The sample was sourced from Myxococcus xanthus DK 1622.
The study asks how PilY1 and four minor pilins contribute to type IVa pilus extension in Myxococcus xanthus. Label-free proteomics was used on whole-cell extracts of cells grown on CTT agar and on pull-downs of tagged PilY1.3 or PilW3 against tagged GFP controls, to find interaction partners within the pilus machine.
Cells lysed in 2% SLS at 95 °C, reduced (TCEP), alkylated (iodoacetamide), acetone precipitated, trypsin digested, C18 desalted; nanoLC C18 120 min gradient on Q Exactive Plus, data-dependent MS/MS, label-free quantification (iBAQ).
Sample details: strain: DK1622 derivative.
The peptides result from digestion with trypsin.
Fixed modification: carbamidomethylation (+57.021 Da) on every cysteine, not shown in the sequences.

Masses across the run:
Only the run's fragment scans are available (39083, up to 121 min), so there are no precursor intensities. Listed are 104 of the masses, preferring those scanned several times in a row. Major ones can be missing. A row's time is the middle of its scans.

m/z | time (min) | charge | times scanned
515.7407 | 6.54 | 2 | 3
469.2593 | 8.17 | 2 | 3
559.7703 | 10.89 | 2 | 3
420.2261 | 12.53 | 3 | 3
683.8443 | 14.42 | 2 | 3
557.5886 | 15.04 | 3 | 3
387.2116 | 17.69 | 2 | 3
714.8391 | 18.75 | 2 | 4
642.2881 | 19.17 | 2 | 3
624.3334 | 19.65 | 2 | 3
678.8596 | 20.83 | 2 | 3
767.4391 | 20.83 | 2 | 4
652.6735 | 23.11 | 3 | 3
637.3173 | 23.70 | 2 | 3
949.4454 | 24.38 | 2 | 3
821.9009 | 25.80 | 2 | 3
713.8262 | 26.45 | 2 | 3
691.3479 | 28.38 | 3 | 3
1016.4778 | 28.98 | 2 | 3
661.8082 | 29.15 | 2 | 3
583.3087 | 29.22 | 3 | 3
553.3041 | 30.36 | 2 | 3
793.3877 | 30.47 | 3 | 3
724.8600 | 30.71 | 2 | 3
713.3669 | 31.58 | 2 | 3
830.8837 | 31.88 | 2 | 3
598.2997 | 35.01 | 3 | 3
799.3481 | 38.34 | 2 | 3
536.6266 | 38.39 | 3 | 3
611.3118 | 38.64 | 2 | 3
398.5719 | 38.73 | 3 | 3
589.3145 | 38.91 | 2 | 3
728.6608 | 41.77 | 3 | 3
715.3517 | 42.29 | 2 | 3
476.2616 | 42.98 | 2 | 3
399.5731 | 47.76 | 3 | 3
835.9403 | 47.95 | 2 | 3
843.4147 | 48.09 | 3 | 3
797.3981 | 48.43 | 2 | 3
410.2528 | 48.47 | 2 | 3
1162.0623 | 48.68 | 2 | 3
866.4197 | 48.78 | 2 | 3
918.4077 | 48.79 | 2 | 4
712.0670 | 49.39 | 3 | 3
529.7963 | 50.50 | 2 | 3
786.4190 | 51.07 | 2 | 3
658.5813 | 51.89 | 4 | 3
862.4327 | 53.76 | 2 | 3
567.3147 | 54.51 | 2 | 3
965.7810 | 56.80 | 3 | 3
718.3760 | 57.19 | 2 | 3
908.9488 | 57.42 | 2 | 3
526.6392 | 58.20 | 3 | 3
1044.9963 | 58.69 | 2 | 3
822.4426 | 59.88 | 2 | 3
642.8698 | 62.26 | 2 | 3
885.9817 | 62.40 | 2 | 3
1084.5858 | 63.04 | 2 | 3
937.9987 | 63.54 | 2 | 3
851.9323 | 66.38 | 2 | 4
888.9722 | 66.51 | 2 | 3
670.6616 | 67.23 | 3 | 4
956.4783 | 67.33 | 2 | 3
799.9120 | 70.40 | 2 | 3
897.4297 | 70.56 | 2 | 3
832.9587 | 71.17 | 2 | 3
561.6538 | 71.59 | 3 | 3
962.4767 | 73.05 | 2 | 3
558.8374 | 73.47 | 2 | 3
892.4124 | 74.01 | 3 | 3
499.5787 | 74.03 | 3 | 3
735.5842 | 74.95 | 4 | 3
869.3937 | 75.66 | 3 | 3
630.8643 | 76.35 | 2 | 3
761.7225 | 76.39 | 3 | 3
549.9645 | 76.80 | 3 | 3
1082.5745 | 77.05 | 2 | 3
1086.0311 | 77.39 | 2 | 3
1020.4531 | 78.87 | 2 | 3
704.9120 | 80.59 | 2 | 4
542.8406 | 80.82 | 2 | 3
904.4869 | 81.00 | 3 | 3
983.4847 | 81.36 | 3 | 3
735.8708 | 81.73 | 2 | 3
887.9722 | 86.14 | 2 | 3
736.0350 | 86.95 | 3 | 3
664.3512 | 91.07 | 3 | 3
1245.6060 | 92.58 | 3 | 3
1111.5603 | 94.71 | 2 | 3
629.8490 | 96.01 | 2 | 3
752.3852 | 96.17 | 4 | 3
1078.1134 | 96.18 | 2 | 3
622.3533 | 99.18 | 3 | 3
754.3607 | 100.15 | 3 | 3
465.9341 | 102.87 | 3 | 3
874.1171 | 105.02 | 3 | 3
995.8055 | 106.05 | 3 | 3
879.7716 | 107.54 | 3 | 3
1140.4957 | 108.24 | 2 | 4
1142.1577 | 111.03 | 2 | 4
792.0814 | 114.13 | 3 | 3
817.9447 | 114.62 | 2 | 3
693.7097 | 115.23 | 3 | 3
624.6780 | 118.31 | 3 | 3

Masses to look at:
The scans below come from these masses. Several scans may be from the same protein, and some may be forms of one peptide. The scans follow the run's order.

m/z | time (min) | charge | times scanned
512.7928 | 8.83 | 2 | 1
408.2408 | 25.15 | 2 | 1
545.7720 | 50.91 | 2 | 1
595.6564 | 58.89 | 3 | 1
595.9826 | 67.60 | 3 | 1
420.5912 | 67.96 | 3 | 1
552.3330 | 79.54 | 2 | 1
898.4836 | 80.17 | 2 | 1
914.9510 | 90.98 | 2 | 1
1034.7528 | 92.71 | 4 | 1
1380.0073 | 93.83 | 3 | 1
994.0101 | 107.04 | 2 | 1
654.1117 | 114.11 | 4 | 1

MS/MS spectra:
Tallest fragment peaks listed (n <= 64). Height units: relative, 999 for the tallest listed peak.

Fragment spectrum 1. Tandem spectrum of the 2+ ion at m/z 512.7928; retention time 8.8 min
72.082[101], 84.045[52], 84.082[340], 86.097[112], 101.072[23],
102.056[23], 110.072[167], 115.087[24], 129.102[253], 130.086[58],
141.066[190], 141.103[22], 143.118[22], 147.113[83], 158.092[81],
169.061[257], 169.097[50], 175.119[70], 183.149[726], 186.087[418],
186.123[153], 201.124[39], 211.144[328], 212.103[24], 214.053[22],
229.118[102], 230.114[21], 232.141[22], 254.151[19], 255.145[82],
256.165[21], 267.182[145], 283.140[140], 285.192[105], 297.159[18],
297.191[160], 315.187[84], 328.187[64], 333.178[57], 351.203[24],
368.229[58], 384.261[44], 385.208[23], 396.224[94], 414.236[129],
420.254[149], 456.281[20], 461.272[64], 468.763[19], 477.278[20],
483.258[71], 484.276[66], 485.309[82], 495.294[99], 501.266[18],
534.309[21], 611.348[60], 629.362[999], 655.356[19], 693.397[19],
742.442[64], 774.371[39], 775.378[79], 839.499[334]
Possible sequences:
#1 ANPLPAKGEK (confidence 99%)
From: Adenylyl-sulfate kinase (MXAN_4064, Q1D531)
Marked peaks:
84.045 immonium E-H2O
84.082 immonium K-NH3
86.097 immonium L/I
102.056 immonium E
129.102 y1-H2O
130.086 y1-NH3
141.103 internal PA-CO
147.113 y1
158.092 a2
169.061 b2-NH3
169.097 internal PA
183.149 internal PL-CO
186.087 b2
186.123 internal KG
211.144 internal PL
212.103 internal NP
255.145 a3
283.140 b3
297.191 internal PAK
315.187 y6 2+
333.178 y3
368.229 a4
396.224 b4
420.254 y8 2+
461.272 y4
468.763 y9-NH3 2+
477.278 y9 2+
483.258 internal PAKGE
611.348 y6-H2O
629.362 y6
742.442 y7
839.499 y8

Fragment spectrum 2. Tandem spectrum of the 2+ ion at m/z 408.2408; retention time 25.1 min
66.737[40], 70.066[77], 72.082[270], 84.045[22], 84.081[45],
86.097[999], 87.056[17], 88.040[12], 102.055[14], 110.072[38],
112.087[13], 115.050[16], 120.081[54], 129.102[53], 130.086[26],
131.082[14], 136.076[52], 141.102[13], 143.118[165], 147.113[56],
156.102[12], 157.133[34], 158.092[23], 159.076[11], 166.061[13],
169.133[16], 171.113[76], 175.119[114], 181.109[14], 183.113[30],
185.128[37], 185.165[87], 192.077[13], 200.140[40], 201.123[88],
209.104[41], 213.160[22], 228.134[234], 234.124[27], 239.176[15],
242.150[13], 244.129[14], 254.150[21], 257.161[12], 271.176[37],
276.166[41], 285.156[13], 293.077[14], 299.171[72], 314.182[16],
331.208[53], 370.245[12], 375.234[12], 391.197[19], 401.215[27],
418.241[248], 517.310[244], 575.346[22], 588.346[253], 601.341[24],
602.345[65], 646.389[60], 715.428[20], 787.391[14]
Possible sequences:
#1 GGLAVSGVR (confidence 99%)
From: Peptidase, S1C (Protease Do) subfamily (MXAN_4433, Q1D419)
Marked peaks:
72.082 immonium V
86.097 immonium L/I
87.056 a2
112.087 immonium R-NH3
115.050 b2
143.118 internal GL-CO
157.133 internal LA-CO
158.092 y1-NH3
171.113 internal GL
175.119 y1
185.128 internal LA
200.140 a3
228.134 b3
242.150 internal GLA
244.129 internal VSG
257.161 y2-NH3
271.176 a4
299.171 b4
314.182 y3-NH3
331.208 y3
401.215 y4-NH3
418.241 y4
517.310 y5
588.346 y6

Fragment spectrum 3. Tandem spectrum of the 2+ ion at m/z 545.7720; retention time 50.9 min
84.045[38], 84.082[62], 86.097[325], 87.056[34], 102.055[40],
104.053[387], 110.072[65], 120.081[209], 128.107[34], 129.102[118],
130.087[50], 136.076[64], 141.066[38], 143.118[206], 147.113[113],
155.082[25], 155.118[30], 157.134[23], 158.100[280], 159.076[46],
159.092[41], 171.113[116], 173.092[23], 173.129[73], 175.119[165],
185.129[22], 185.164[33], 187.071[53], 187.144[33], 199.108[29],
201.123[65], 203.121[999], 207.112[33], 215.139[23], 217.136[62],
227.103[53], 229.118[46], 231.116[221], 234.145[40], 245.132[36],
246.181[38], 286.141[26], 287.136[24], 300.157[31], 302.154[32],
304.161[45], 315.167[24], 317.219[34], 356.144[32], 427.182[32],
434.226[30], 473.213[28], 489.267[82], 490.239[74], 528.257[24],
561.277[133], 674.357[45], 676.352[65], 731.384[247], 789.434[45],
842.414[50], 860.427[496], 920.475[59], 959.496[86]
Possible sequences:
#1 MVEGLAWER (confidence 99%)
From: Peptidase, S1C (Protease Do) subfamily (MXAN_4433, Q1D419)
Marked peaks:
84.045 immonium E-H2O
86.097 immonium L/I
102.055 immonium E
104.053 immonium M
143.118 internal GL-CO
157.134 internal LA-CO
159.076 internal EG-CO
159.092 immonium W
171.113 internal GL
175.119 y1
185.129 internal LA
187.071 internal EG
201.123 internal VE-CO
203.121 a2
229.118 internal VE
231.116 b2
286.141 internal VEG
287.136 y2-NH3
300.157 internal EGL
304.161 y2
473.213 y3-NH3
490.239 y3
561.277 y4
674.357 y5
731.384 y6
842.414 y7-H2O
860.427 y7
959.496 y8

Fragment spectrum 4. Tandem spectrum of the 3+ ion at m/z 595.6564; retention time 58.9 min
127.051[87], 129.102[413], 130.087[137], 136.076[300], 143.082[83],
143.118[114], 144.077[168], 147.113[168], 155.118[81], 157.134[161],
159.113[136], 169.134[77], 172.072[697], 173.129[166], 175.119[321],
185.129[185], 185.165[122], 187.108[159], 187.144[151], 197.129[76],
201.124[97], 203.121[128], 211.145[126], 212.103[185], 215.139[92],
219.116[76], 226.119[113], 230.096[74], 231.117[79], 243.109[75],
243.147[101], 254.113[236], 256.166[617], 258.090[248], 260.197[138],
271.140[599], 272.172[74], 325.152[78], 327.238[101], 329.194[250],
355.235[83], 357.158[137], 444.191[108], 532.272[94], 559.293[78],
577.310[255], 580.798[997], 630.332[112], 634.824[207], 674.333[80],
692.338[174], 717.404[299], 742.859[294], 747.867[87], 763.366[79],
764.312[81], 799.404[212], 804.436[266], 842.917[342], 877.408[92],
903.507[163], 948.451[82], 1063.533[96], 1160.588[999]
Possible sequences:
#1 NGVAALVPCVSPYKPGR (confidence 99%)
From: Adenylyl-sulfate kinase (MXAN_4064, Q1D531)
Marked peaks:
136.076 immonium Y
143.082 internal AA
144.077 a2
157.134 internal AL-CO
159.113 internal VS-CO
169.134 internal VP-CO
172.072 b2
175.119 y1
185.129 internal AL
187.108 internal VS
197.129 internal VP
230.096 internal PC-CO
243.147 a3
254.113 b3-NH3
256.166 internal AAL
258.090 internal PC
271.140 b3
325.152 b4-NH3
329.194 y3
355.235 internal VAAL
357.158 internal VPC
444.191 internal PCVS
532.272 y9 2+
580.798 y10 2+
630.332 y11 2+
717.404 y6
804.436 y7
903.507 y8
1063.533 y9
1160.588 y10

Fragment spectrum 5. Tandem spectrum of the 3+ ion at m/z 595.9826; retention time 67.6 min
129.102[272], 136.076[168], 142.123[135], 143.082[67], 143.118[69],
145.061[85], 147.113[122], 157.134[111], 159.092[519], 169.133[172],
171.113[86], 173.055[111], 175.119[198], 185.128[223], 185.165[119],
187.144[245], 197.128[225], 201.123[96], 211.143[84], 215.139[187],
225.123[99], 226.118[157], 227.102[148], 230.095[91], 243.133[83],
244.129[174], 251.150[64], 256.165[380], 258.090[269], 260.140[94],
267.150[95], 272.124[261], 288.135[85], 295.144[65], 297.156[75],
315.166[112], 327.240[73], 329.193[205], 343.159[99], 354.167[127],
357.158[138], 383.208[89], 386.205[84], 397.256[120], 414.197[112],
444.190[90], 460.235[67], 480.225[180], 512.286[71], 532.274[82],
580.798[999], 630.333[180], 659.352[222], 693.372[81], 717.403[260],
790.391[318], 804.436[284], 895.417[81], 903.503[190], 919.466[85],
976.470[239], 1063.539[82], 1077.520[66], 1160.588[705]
Relative to scan 4, this peptide measures about 0.98 Da heavier. Shared peaks include that scan's y6, y7, y8, y9, y9 2+, y10, y10 2+ and y11 2+. Moved by the same mass: scan 4's b2 to 173.055, b3 to 272.124.
Possible sequences:
#1 N[Deamidated]GVAALVPCVSPYKPGR (confidence 98%)
From: Adenylyl-sulfate kinase (MXAN_4064, Q1D531)
Marked peaks:
136.076 immonium Y
145.061 a2
173.055 b2
175.119 y1
244.129 a3
256.165 internal AAL
272.124 b3
315.166 a4
329.193 y3
343.159 b4
357.158 internal VPC
386.205 a5
414.197 b5
444.190 internal PCVS
532.274 y9 2+
580.798 y10 2+
630.333 y11 2+
717.403 y6
804.436 y7
903.503 y8
1063.539 y9
1160.588 y10

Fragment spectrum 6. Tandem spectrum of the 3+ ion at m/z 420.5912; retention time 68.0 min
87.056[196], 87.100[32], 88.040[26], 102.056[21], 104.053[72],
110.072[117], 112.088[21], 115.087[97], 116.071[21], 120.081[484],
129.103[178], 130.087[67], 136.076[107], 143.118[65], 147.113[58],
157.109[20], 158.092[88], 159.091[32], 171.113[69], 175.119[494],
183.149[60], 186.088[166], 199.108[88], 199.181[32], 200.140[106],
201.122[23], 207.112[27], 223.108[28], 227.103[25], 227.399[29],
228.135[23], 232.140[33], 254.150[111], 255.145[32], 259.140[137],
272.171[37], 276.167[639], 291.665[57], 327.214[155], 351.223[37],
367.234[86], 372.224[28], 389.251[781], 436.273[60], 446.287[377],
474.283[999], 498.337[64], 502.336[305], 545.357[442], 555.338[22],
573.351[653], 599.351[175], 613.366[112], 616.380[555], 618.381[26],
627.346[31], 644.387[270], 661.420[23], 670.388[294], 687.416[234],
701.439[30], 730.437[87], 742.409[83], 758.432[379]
Possible sequences:
#1 RLGFVANLLTR (confidence 99%)
From: Adenylyl-sulfate kinase (MXAN_4064, Q1D531)
Marked peaks:
87.056 immonium N
112.088 immonium R-NH3
120.081 immonium F
143.118 internal LG-CO
157.109 y1-H2O
158.092 y1-NH3
171.113 internal LG
175.119 y1
186.088 internal AN
200.140 internal NL-CO
228.135 internal NL
259.140 y2-NH3
276.167 y2
327.214 b3
372.224 y3-NH3
389.251 y3
446.287 a4
474.283 b4
502.336 y4
545.357 a5
555.338 b5-H2O
573.351 b5
599.351 y5-NH3
616.380 y5
644.387 b6
670.388 y6-NH3
687.416 y6
730.437 a7
758.432 b7

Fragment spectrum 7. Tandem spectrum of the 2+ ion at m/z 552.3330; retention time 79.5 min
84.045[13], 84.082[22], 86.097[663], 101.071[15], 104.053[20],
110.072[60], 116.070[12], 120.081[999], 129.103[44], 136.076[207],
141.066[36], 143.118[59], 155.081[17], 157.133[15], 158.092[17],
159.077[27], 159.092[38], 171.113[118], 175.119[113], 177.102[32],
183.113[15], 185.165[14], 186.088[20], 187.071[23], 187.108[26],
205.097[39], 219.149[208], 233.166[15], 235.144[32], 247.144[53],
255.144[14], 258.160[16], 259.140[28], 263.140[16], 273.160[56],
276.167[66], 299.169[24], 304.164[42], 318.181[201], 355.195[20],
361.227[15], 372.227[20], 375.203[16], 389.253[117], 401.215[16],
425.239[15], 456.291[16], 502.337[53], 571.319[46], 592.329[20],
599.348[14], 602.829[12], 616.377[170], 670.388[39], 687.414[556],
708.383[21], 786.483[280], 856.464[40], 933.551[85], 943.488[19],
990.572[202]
Compared with scan 6, the neutral mass is about 156.10 Da lighter. The peaks in common include that scan's y1, y2, y3, y4, y5 and y6. Shifted by that mass: scan 6's b3 to 171.113 (b2 here), b4 to 318.181 (b3 here).
Possible sequences:
#1 LGFVANLLTR (confidence 99%)
From: Adenylyl-sulfate kinase (MXAN_4064, Q1D531)
Marked peaks:
86.097 immonium L/I
120.081 immonium F
143.118 a2
158.092 y1-NH3
171.113 b2
175.119 y1
177.102 internal GF-CO
186.088 internal AN
205.097 internal GF
219.149 internal FV-CO
247.144 internal FV
259.140 y2-NH3
276.167 y2
299.169 internal ANL
304.164 internal GFV
318.181 b3
372.227 y3-NH3
375.203 internal GFVA
389.253 y3
502.337 y4
599.348 y5-NH3
616.377 y5
670.388 y6-NH3
687.414 y6
786.483 y7
933.551 y8
990.572 y9

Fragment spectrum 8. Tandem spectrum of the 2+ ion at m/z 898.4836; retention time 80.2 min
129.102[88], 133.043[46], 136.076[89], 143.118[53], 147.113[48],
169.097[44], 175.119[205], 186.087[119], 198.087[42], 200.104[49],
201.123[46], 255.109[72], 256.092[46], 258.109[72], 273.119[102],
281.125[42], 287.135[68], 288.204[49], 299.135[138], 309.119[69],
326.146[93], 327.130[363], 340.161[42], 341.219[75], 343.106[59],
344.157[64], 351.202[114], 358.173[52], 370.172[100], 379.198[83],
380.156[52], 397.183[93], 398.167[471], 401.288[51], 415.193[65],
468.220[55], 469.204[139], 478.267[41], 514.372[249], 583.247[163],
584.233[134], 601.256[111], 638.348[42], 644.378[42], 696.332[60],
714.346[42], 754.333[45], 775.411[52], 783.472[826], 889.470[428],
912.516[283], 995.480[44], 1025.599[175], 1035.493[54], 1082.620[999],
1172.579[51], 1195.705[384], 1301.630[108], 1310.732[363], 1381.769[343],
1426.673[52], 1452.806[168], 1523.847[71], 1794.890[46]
Possible sequences:
#1 QGSAAADIGLEPGDIILR (confidence 99%)
From: Peptidase, S1C (Protease Do) subfamily (MXAN_4433, Q1D419)
Marked peaks:
175.119 y1
186.087 b2
255.109 b3-H2O
256.092 b3-NH3
258.109 internal AAD
273.119 b3
287.135 internal GSAA
288.204 y2
326.146 b4-H2O
327.130 b4-NH3
344.157 b4
397.183 b5-H2O
398.167 b5-NH3
401.288 y3
415.193 b5
468.220 b6-H2O
469.204 b6-NH3
514.372 y4
583.247 b7-H2O
584.233 b7-NH3
601.256 b7
696.332 b8-H2O
714.346 b8
754.333 b9-NH3
783.472 y7
889.470 prec-H2O 2+
912.516 y8
995.480 b11-H2O
1025.599 y9
1082.620 y10
1195.705 y11
1310.732 y12
1381.769 y13
1452.806 y14
1523.847 y15

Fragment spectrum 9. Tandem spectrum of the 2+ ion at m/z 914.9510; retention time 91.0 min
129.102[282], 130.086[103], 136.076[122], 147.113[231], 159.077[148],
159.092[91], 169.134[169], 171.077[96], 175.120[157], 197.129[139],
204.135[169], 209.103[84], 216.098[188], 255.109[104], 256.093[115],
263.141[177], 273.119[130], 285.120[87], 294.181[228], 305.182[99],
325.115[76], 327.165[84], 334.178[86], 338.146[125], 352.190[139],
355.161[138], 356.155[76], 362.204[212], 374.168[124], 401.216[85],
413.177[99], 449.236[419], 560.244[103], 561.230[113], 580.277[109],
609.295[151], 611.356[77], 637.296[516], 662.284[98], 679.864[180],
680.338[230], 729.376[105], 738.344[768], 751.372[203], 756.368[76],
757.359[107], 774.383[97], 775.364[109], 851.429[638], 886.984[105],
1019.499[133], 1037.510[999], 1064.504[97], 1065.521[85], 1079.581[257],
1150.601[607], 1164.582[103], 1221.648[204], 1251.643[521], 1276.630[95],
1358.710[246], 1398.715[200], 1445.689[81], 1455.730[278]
Possible sequences:
#1 ASNTGFTLWLTGMSGTGK (confidence 99%)
From: Adenylyl-sulfate kinase (MXAN_4064, Q1D531)
Marked peaks:
129.102 y1-H2O
130.086 y1-NH3
147.113 y1
159.077 b2
159.092 immonium W
204.135 y2
216.098 internal NT
255.109 b3-H2O
256.093 b3-NH3
273.119 b3
305.182 y3
356.155 b4-H2O
362.204 y4
374.168 b4
401.216 internal TLW
413.177 b5-H2O
449.236 y5
560.244 b6-H2O
561.230 b6-NH3
580.277 y6
637.296 y7
662.284 b7-NH3
738.344 y8
774.383 b8-H2O
775.364 b8-NH3
851.429 y9
1019.499 y10-H2O
1037.510 y10
1150.601 y11
1251.643 y12
1398.715 y13
1455.730 y14
Another precursor seems to contribute: DGTVVHAAPEIEGFLFK, charge 2, m/z 915.48; its peaks: y2 294.181, b6 609.295, y5 611.356, b7 680.338, b8 751.372, y9 1079.581, y11 1221.648, y12 1358.710

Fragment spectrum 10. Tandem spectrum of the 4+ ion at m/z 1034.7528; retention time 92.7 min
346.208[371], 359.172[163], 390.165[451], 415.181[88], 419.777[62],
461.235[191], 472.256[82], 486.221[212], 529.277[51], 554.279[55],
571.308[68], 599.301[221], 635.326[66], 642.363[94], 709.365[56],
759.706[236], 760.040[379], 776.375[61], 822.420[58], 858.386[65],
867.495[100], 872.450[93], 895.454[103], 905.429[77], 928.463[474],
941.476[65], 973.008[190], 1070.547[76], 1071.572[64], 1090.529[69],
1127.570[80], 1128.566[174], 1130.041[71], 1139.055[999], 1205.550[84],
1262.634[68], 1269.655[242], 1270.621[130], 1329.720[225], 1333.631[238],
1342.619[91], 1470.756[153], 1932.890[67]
Possible sequences:
#1 ALN[Deamidated]GEIPNFIGITEPYEPPNSPEVTIHSNVESVEDGAAK (confidence 85%)
From: Adenylyl-sulfate kinase (MXAN_4064, Q1D531)
Marked peaks:
346.208 y4
359.172 internal PNF
390.165 internal EPY
415.181 internal LN[Deamidated]GE
461.235 y5
472.256 internal IPNF
486.221 b5
529.277 internal PNFIG
571.308 a6
599.301 b6
642.363 internal PNFIGI
759.706 y22 3+
760.040 y22 3+ isotope
776.375 y8
905.429 y9
941.476 y18 2+
1070.547 b10
1090.529 y21 2+
1127.570 b11
1130.041 y22-H2O 2+
1139.055 y22 2+
1205.550 y12
1333.631 y25 2+
1342.619 y13
1470.756 b14

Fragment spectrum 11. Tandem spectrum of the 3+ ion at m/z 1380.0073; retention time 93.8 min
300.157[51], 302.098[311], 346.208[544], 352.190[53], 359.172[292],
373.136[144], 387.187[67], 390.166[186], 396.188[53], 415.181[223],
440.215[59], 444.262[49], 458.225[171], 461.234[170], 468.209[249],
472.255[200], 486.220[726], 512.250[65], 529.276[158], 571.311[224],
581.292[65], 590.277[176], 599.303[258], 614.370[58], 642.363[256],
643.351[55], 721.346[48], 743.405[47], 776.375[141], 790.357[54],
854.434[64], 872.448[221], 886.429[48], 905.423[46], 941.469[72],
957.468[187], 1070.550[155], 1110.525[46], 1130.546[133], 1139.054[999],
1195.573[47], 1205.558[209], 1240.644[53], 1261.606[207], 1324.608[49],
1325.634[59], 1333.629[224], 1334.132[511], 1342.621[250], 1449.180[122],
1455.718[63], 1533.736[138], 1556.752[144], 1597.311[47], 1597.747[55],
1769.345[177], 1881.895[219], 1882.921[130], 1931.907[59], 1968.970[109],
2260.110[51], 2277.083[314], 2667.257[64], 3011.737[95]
Possible sequences:
#1 ALN[Deamidated]GEIPNFIGITEPYEPPNSPEVTIHSNVESVEDGAAK at M+2 (confidence 90%)
From: Adenylyl-sulfate kinase (MXAN_4064, Q1D531)
Marked peaks:
300.157 b3
302.098 internal N[Deamidated]GE
346.208 y4
359.172 internal PNF
373.136 internal EDGA
390.166 internal EPY
396.188 internal PPNS
415.181 internal LN[Deamidated]GE
458.225 a5
461.234 y5
468.209 b5-H2O
472.255 internal IPNF
486.220 b5
529.276 internal PNFIG
571.311 a6
581.292 b6-H2O
590.277 y6
599.303 b6
642.363 internal PNFIGI
776.375 y8
905.423 y9
941.469 y18 2+
957.468 b9
1070.550 b10
1130.546 y22-NH3 2+
1139.054 y22 2+
1205.558 y12
1240.644 b12
1324.608 y13-H2O
1333.629 y25 2+
1334.132 y25 2+ isotope
1342.621 y13
1455.718 y14
1533.736 y29 2+
1556.752 y15
1769.345 y33 2+
1881.895 y18
1968.970 y19
2277.083 y22

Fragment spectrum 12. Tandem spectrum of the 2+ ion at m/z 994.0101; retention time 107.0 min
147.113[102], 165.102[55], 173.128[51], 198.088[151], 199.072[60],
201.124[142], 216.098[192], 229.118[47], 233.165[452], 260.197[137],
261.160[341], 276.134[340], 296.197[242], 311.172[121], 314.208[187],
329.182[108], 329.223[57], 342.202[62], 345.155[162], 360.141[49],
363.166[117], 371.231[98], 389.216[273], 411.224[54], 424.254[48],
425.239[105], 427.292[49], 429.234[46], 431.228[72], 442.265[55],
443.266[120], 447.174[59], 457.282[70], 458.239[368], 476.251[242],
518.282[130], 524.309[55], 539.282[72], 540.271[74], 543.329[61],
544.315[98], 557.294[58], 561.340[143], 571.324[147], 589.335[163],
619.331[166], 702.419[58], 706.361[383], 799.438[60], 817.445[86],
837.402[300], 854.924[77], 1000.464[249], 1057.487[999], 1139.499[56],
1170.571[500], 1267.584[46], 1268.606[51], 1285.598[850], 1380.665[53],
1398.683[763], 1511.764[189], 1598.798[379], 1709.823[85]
Possible sequences:
#1 IFQSLLDLGYMSTEELK (confidence 99%)
From: Adenylyl-sulfate kinase (MXAN_4064, Q1D531)
Marked peaks:
147.113 y1
173.128 internal SL-CO
198.088 internal QS-H2O
201.124 internal SL
216.098 internal QS
229.118 internal LD
233.165 a2
260.197 y2
261.160 b2
276.134 internal FQ
296.197 internal SLL-H2O
311.172 internal QSL-H2O
314.208 internal SLL
329.182 internal QSL
342.202 internal LLD
345.155 internal FQS-H2O
360.141 internal TEE
363.166 internal FQS
371.231 y3-H2O
389.216 b3
429.234 internal SLLD
442.265 internal QSLL
447.174 internal STEE
458.239 b4-H2O
476.251 b4
518.282 y4
561.340 a5
571.324 b5-H2O
589.335 b5
619.331 y5
702.419 b6
706.361 y6
799.438 b7-H2O
817.445 b7
837.402 y7
854.924 y15-H2O 2+
1000.464 y8
1057.487 y9
1170.571 y10
1267.584 y11-H2O
1285.598 y11
1380.665 y12-H2O
1398.683 y12
1511.764 y13
1709.823 b15-H2O

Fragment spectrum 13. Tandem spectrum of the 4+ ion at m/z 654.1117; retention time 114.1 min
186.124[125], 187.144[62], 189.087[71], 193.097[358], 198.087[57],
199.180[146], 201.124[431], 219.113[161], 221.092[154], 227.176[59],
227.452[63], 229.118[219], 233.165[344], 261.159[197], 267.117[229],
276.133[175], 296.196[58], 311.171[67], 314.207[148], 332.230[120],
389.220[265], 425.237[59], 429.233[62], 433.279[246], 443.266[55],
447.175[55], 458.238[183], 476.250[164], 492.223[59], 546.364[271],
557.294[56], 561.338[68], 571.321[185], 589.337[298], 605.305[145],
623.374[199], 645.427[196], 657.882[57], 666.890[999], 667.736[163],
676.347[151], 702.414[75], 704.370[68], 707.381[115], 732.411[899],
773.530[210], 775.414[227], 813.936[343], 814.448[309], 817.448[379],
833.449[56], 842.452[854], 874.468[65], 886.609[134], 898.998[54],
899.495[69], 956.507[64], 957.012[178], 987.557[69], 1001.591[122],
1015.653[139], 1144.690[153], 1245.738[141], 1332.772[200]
Against scan 12, the neutral mass is about 626.41 Da heavier. The peaks in common include that scan's b2, b3, b4, b5, b6 and b7. Shifted by that mass: that scan's y1 to 773.530 (y7 here), y2 to 886.609 (y8 here), y4 to 1144.690 (y10 here), y5 to 1245.738 (y11 here), y6 to 1332.772 (y12 here).
Possible sequences:
#1 IFQSLLDLGYMSTEELKVITGKK (confidence 99%)
From: Adenylyl-sulfate kinase (MXAN_4064, Q1D531)
Marked peaks:
186.124 internal GK
189.087 internal ST
193.097 internal GY-CO
199.180 internal LL-CO
201.124 internal SL
221.092 internal GY
227.176 internal LL
229.118 internal LD
233.165 a2
261.159 b2
276.133 internal FQ
314.207 y6-H2O 2+
332.230 y3
389.220 b3
429.233 internal SLLD
433.279 y4
447.175 internal STEE
458.238 b4-H2O
476.250 b4
546.364 y5
561.338 a5
571.321 b5-H2O
589.337 b5
623.374 y11 2+
645.427 y6
657.882 y12-H2O 2+
666.890 y12 2+
702.414 b6
732.411 y13 2+
773.530 y7
813.936 y14 2+
817.448 b7
833.449 y15-H2O 2+
842.452 y15 2+
886.609 y8
898.998 y16 2+
899.495 y16 2+ isotope
956.507 y17 2+
987.557 b9
1015.653 y9
1144.690 y10
1245.738 y11
1332.772 y12

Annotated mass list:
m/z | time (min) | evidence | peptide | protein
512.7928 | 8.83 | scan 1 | ANPLPAKGEK | Adenylyl-sulfate kinase (Q1D531)
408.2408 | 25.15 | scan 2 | GGLAVSGVR | Peptidase, S1C (Protease Do) subfamily (Q1D419)
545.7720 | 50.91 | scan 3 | MVEGLAWER | Peptidase, S1C (Protease Do) subfamily (Q1D419)
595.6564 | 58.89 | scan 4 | NGVAALVPCVSPYKPGR | Adenylyl-sulfate kinase (Q1D531)
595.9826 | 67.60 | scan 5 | N[Deamidated]GVAALVPCVSPYKPGR | Adenylyl-sulfate kinase (Q1D531)
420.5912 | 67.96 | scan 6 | RLGFVANLLTR | Adenylyl-sulfate kinase (Q1D531)
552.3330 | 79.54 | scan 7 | LGFVANLLTR | Adenylyl-sulfate kinase (Q1D531)
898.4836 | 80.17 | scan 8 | QGSAAADIGLEPGDIILR | Peptidase, S1C (Protease Do) subfamily (Q1D419)
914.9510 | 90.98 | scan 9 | ASNTGFTLWLTGMSGTGK | Adenylyl-sulfate kinase (Q1D531)
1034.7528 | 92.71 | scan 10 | ALN[Deamidated]GEIPNFIGITEPYEPPNSPEVTIHSNVESVEDGAAK | Adenylyl-sulfate kinase (Q1D531)
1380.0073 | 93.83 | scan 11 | ALN[Deamidated]GEIPNFIGITEPYEPPNSPEVTIHSNVESVEDGAAK at M+2 | Adenylyl-sulfate kinase (Q1D531)
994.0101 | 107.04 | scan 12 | IFQSLLDLGYMSTEELK | Adenylyl-sulfate kinase (Q1D531)
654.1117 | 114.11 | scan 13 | IFQSLLDLGYMSTEELKVITGKK | Adenylyl-sulfate kinase (Q1D531)

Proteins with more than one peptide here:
- Scans 1, 4, 5, 6, 7, 9, 10, 11, 12 and 13: 8 peptides of Adenylyl-sulfate kinase (MXAN_4064, Q1D531). These scans cover residues 2-19, 66-93, 127-188 and 191-200 of its 257 residues.
- Scans 2, 3 and 8: 3 peptides of Peptidase, S1C (Protease Do) subfamily (MXAN_4433, Q1D419). These scans cover residues 354-362 and 372-398 of its 448 residues.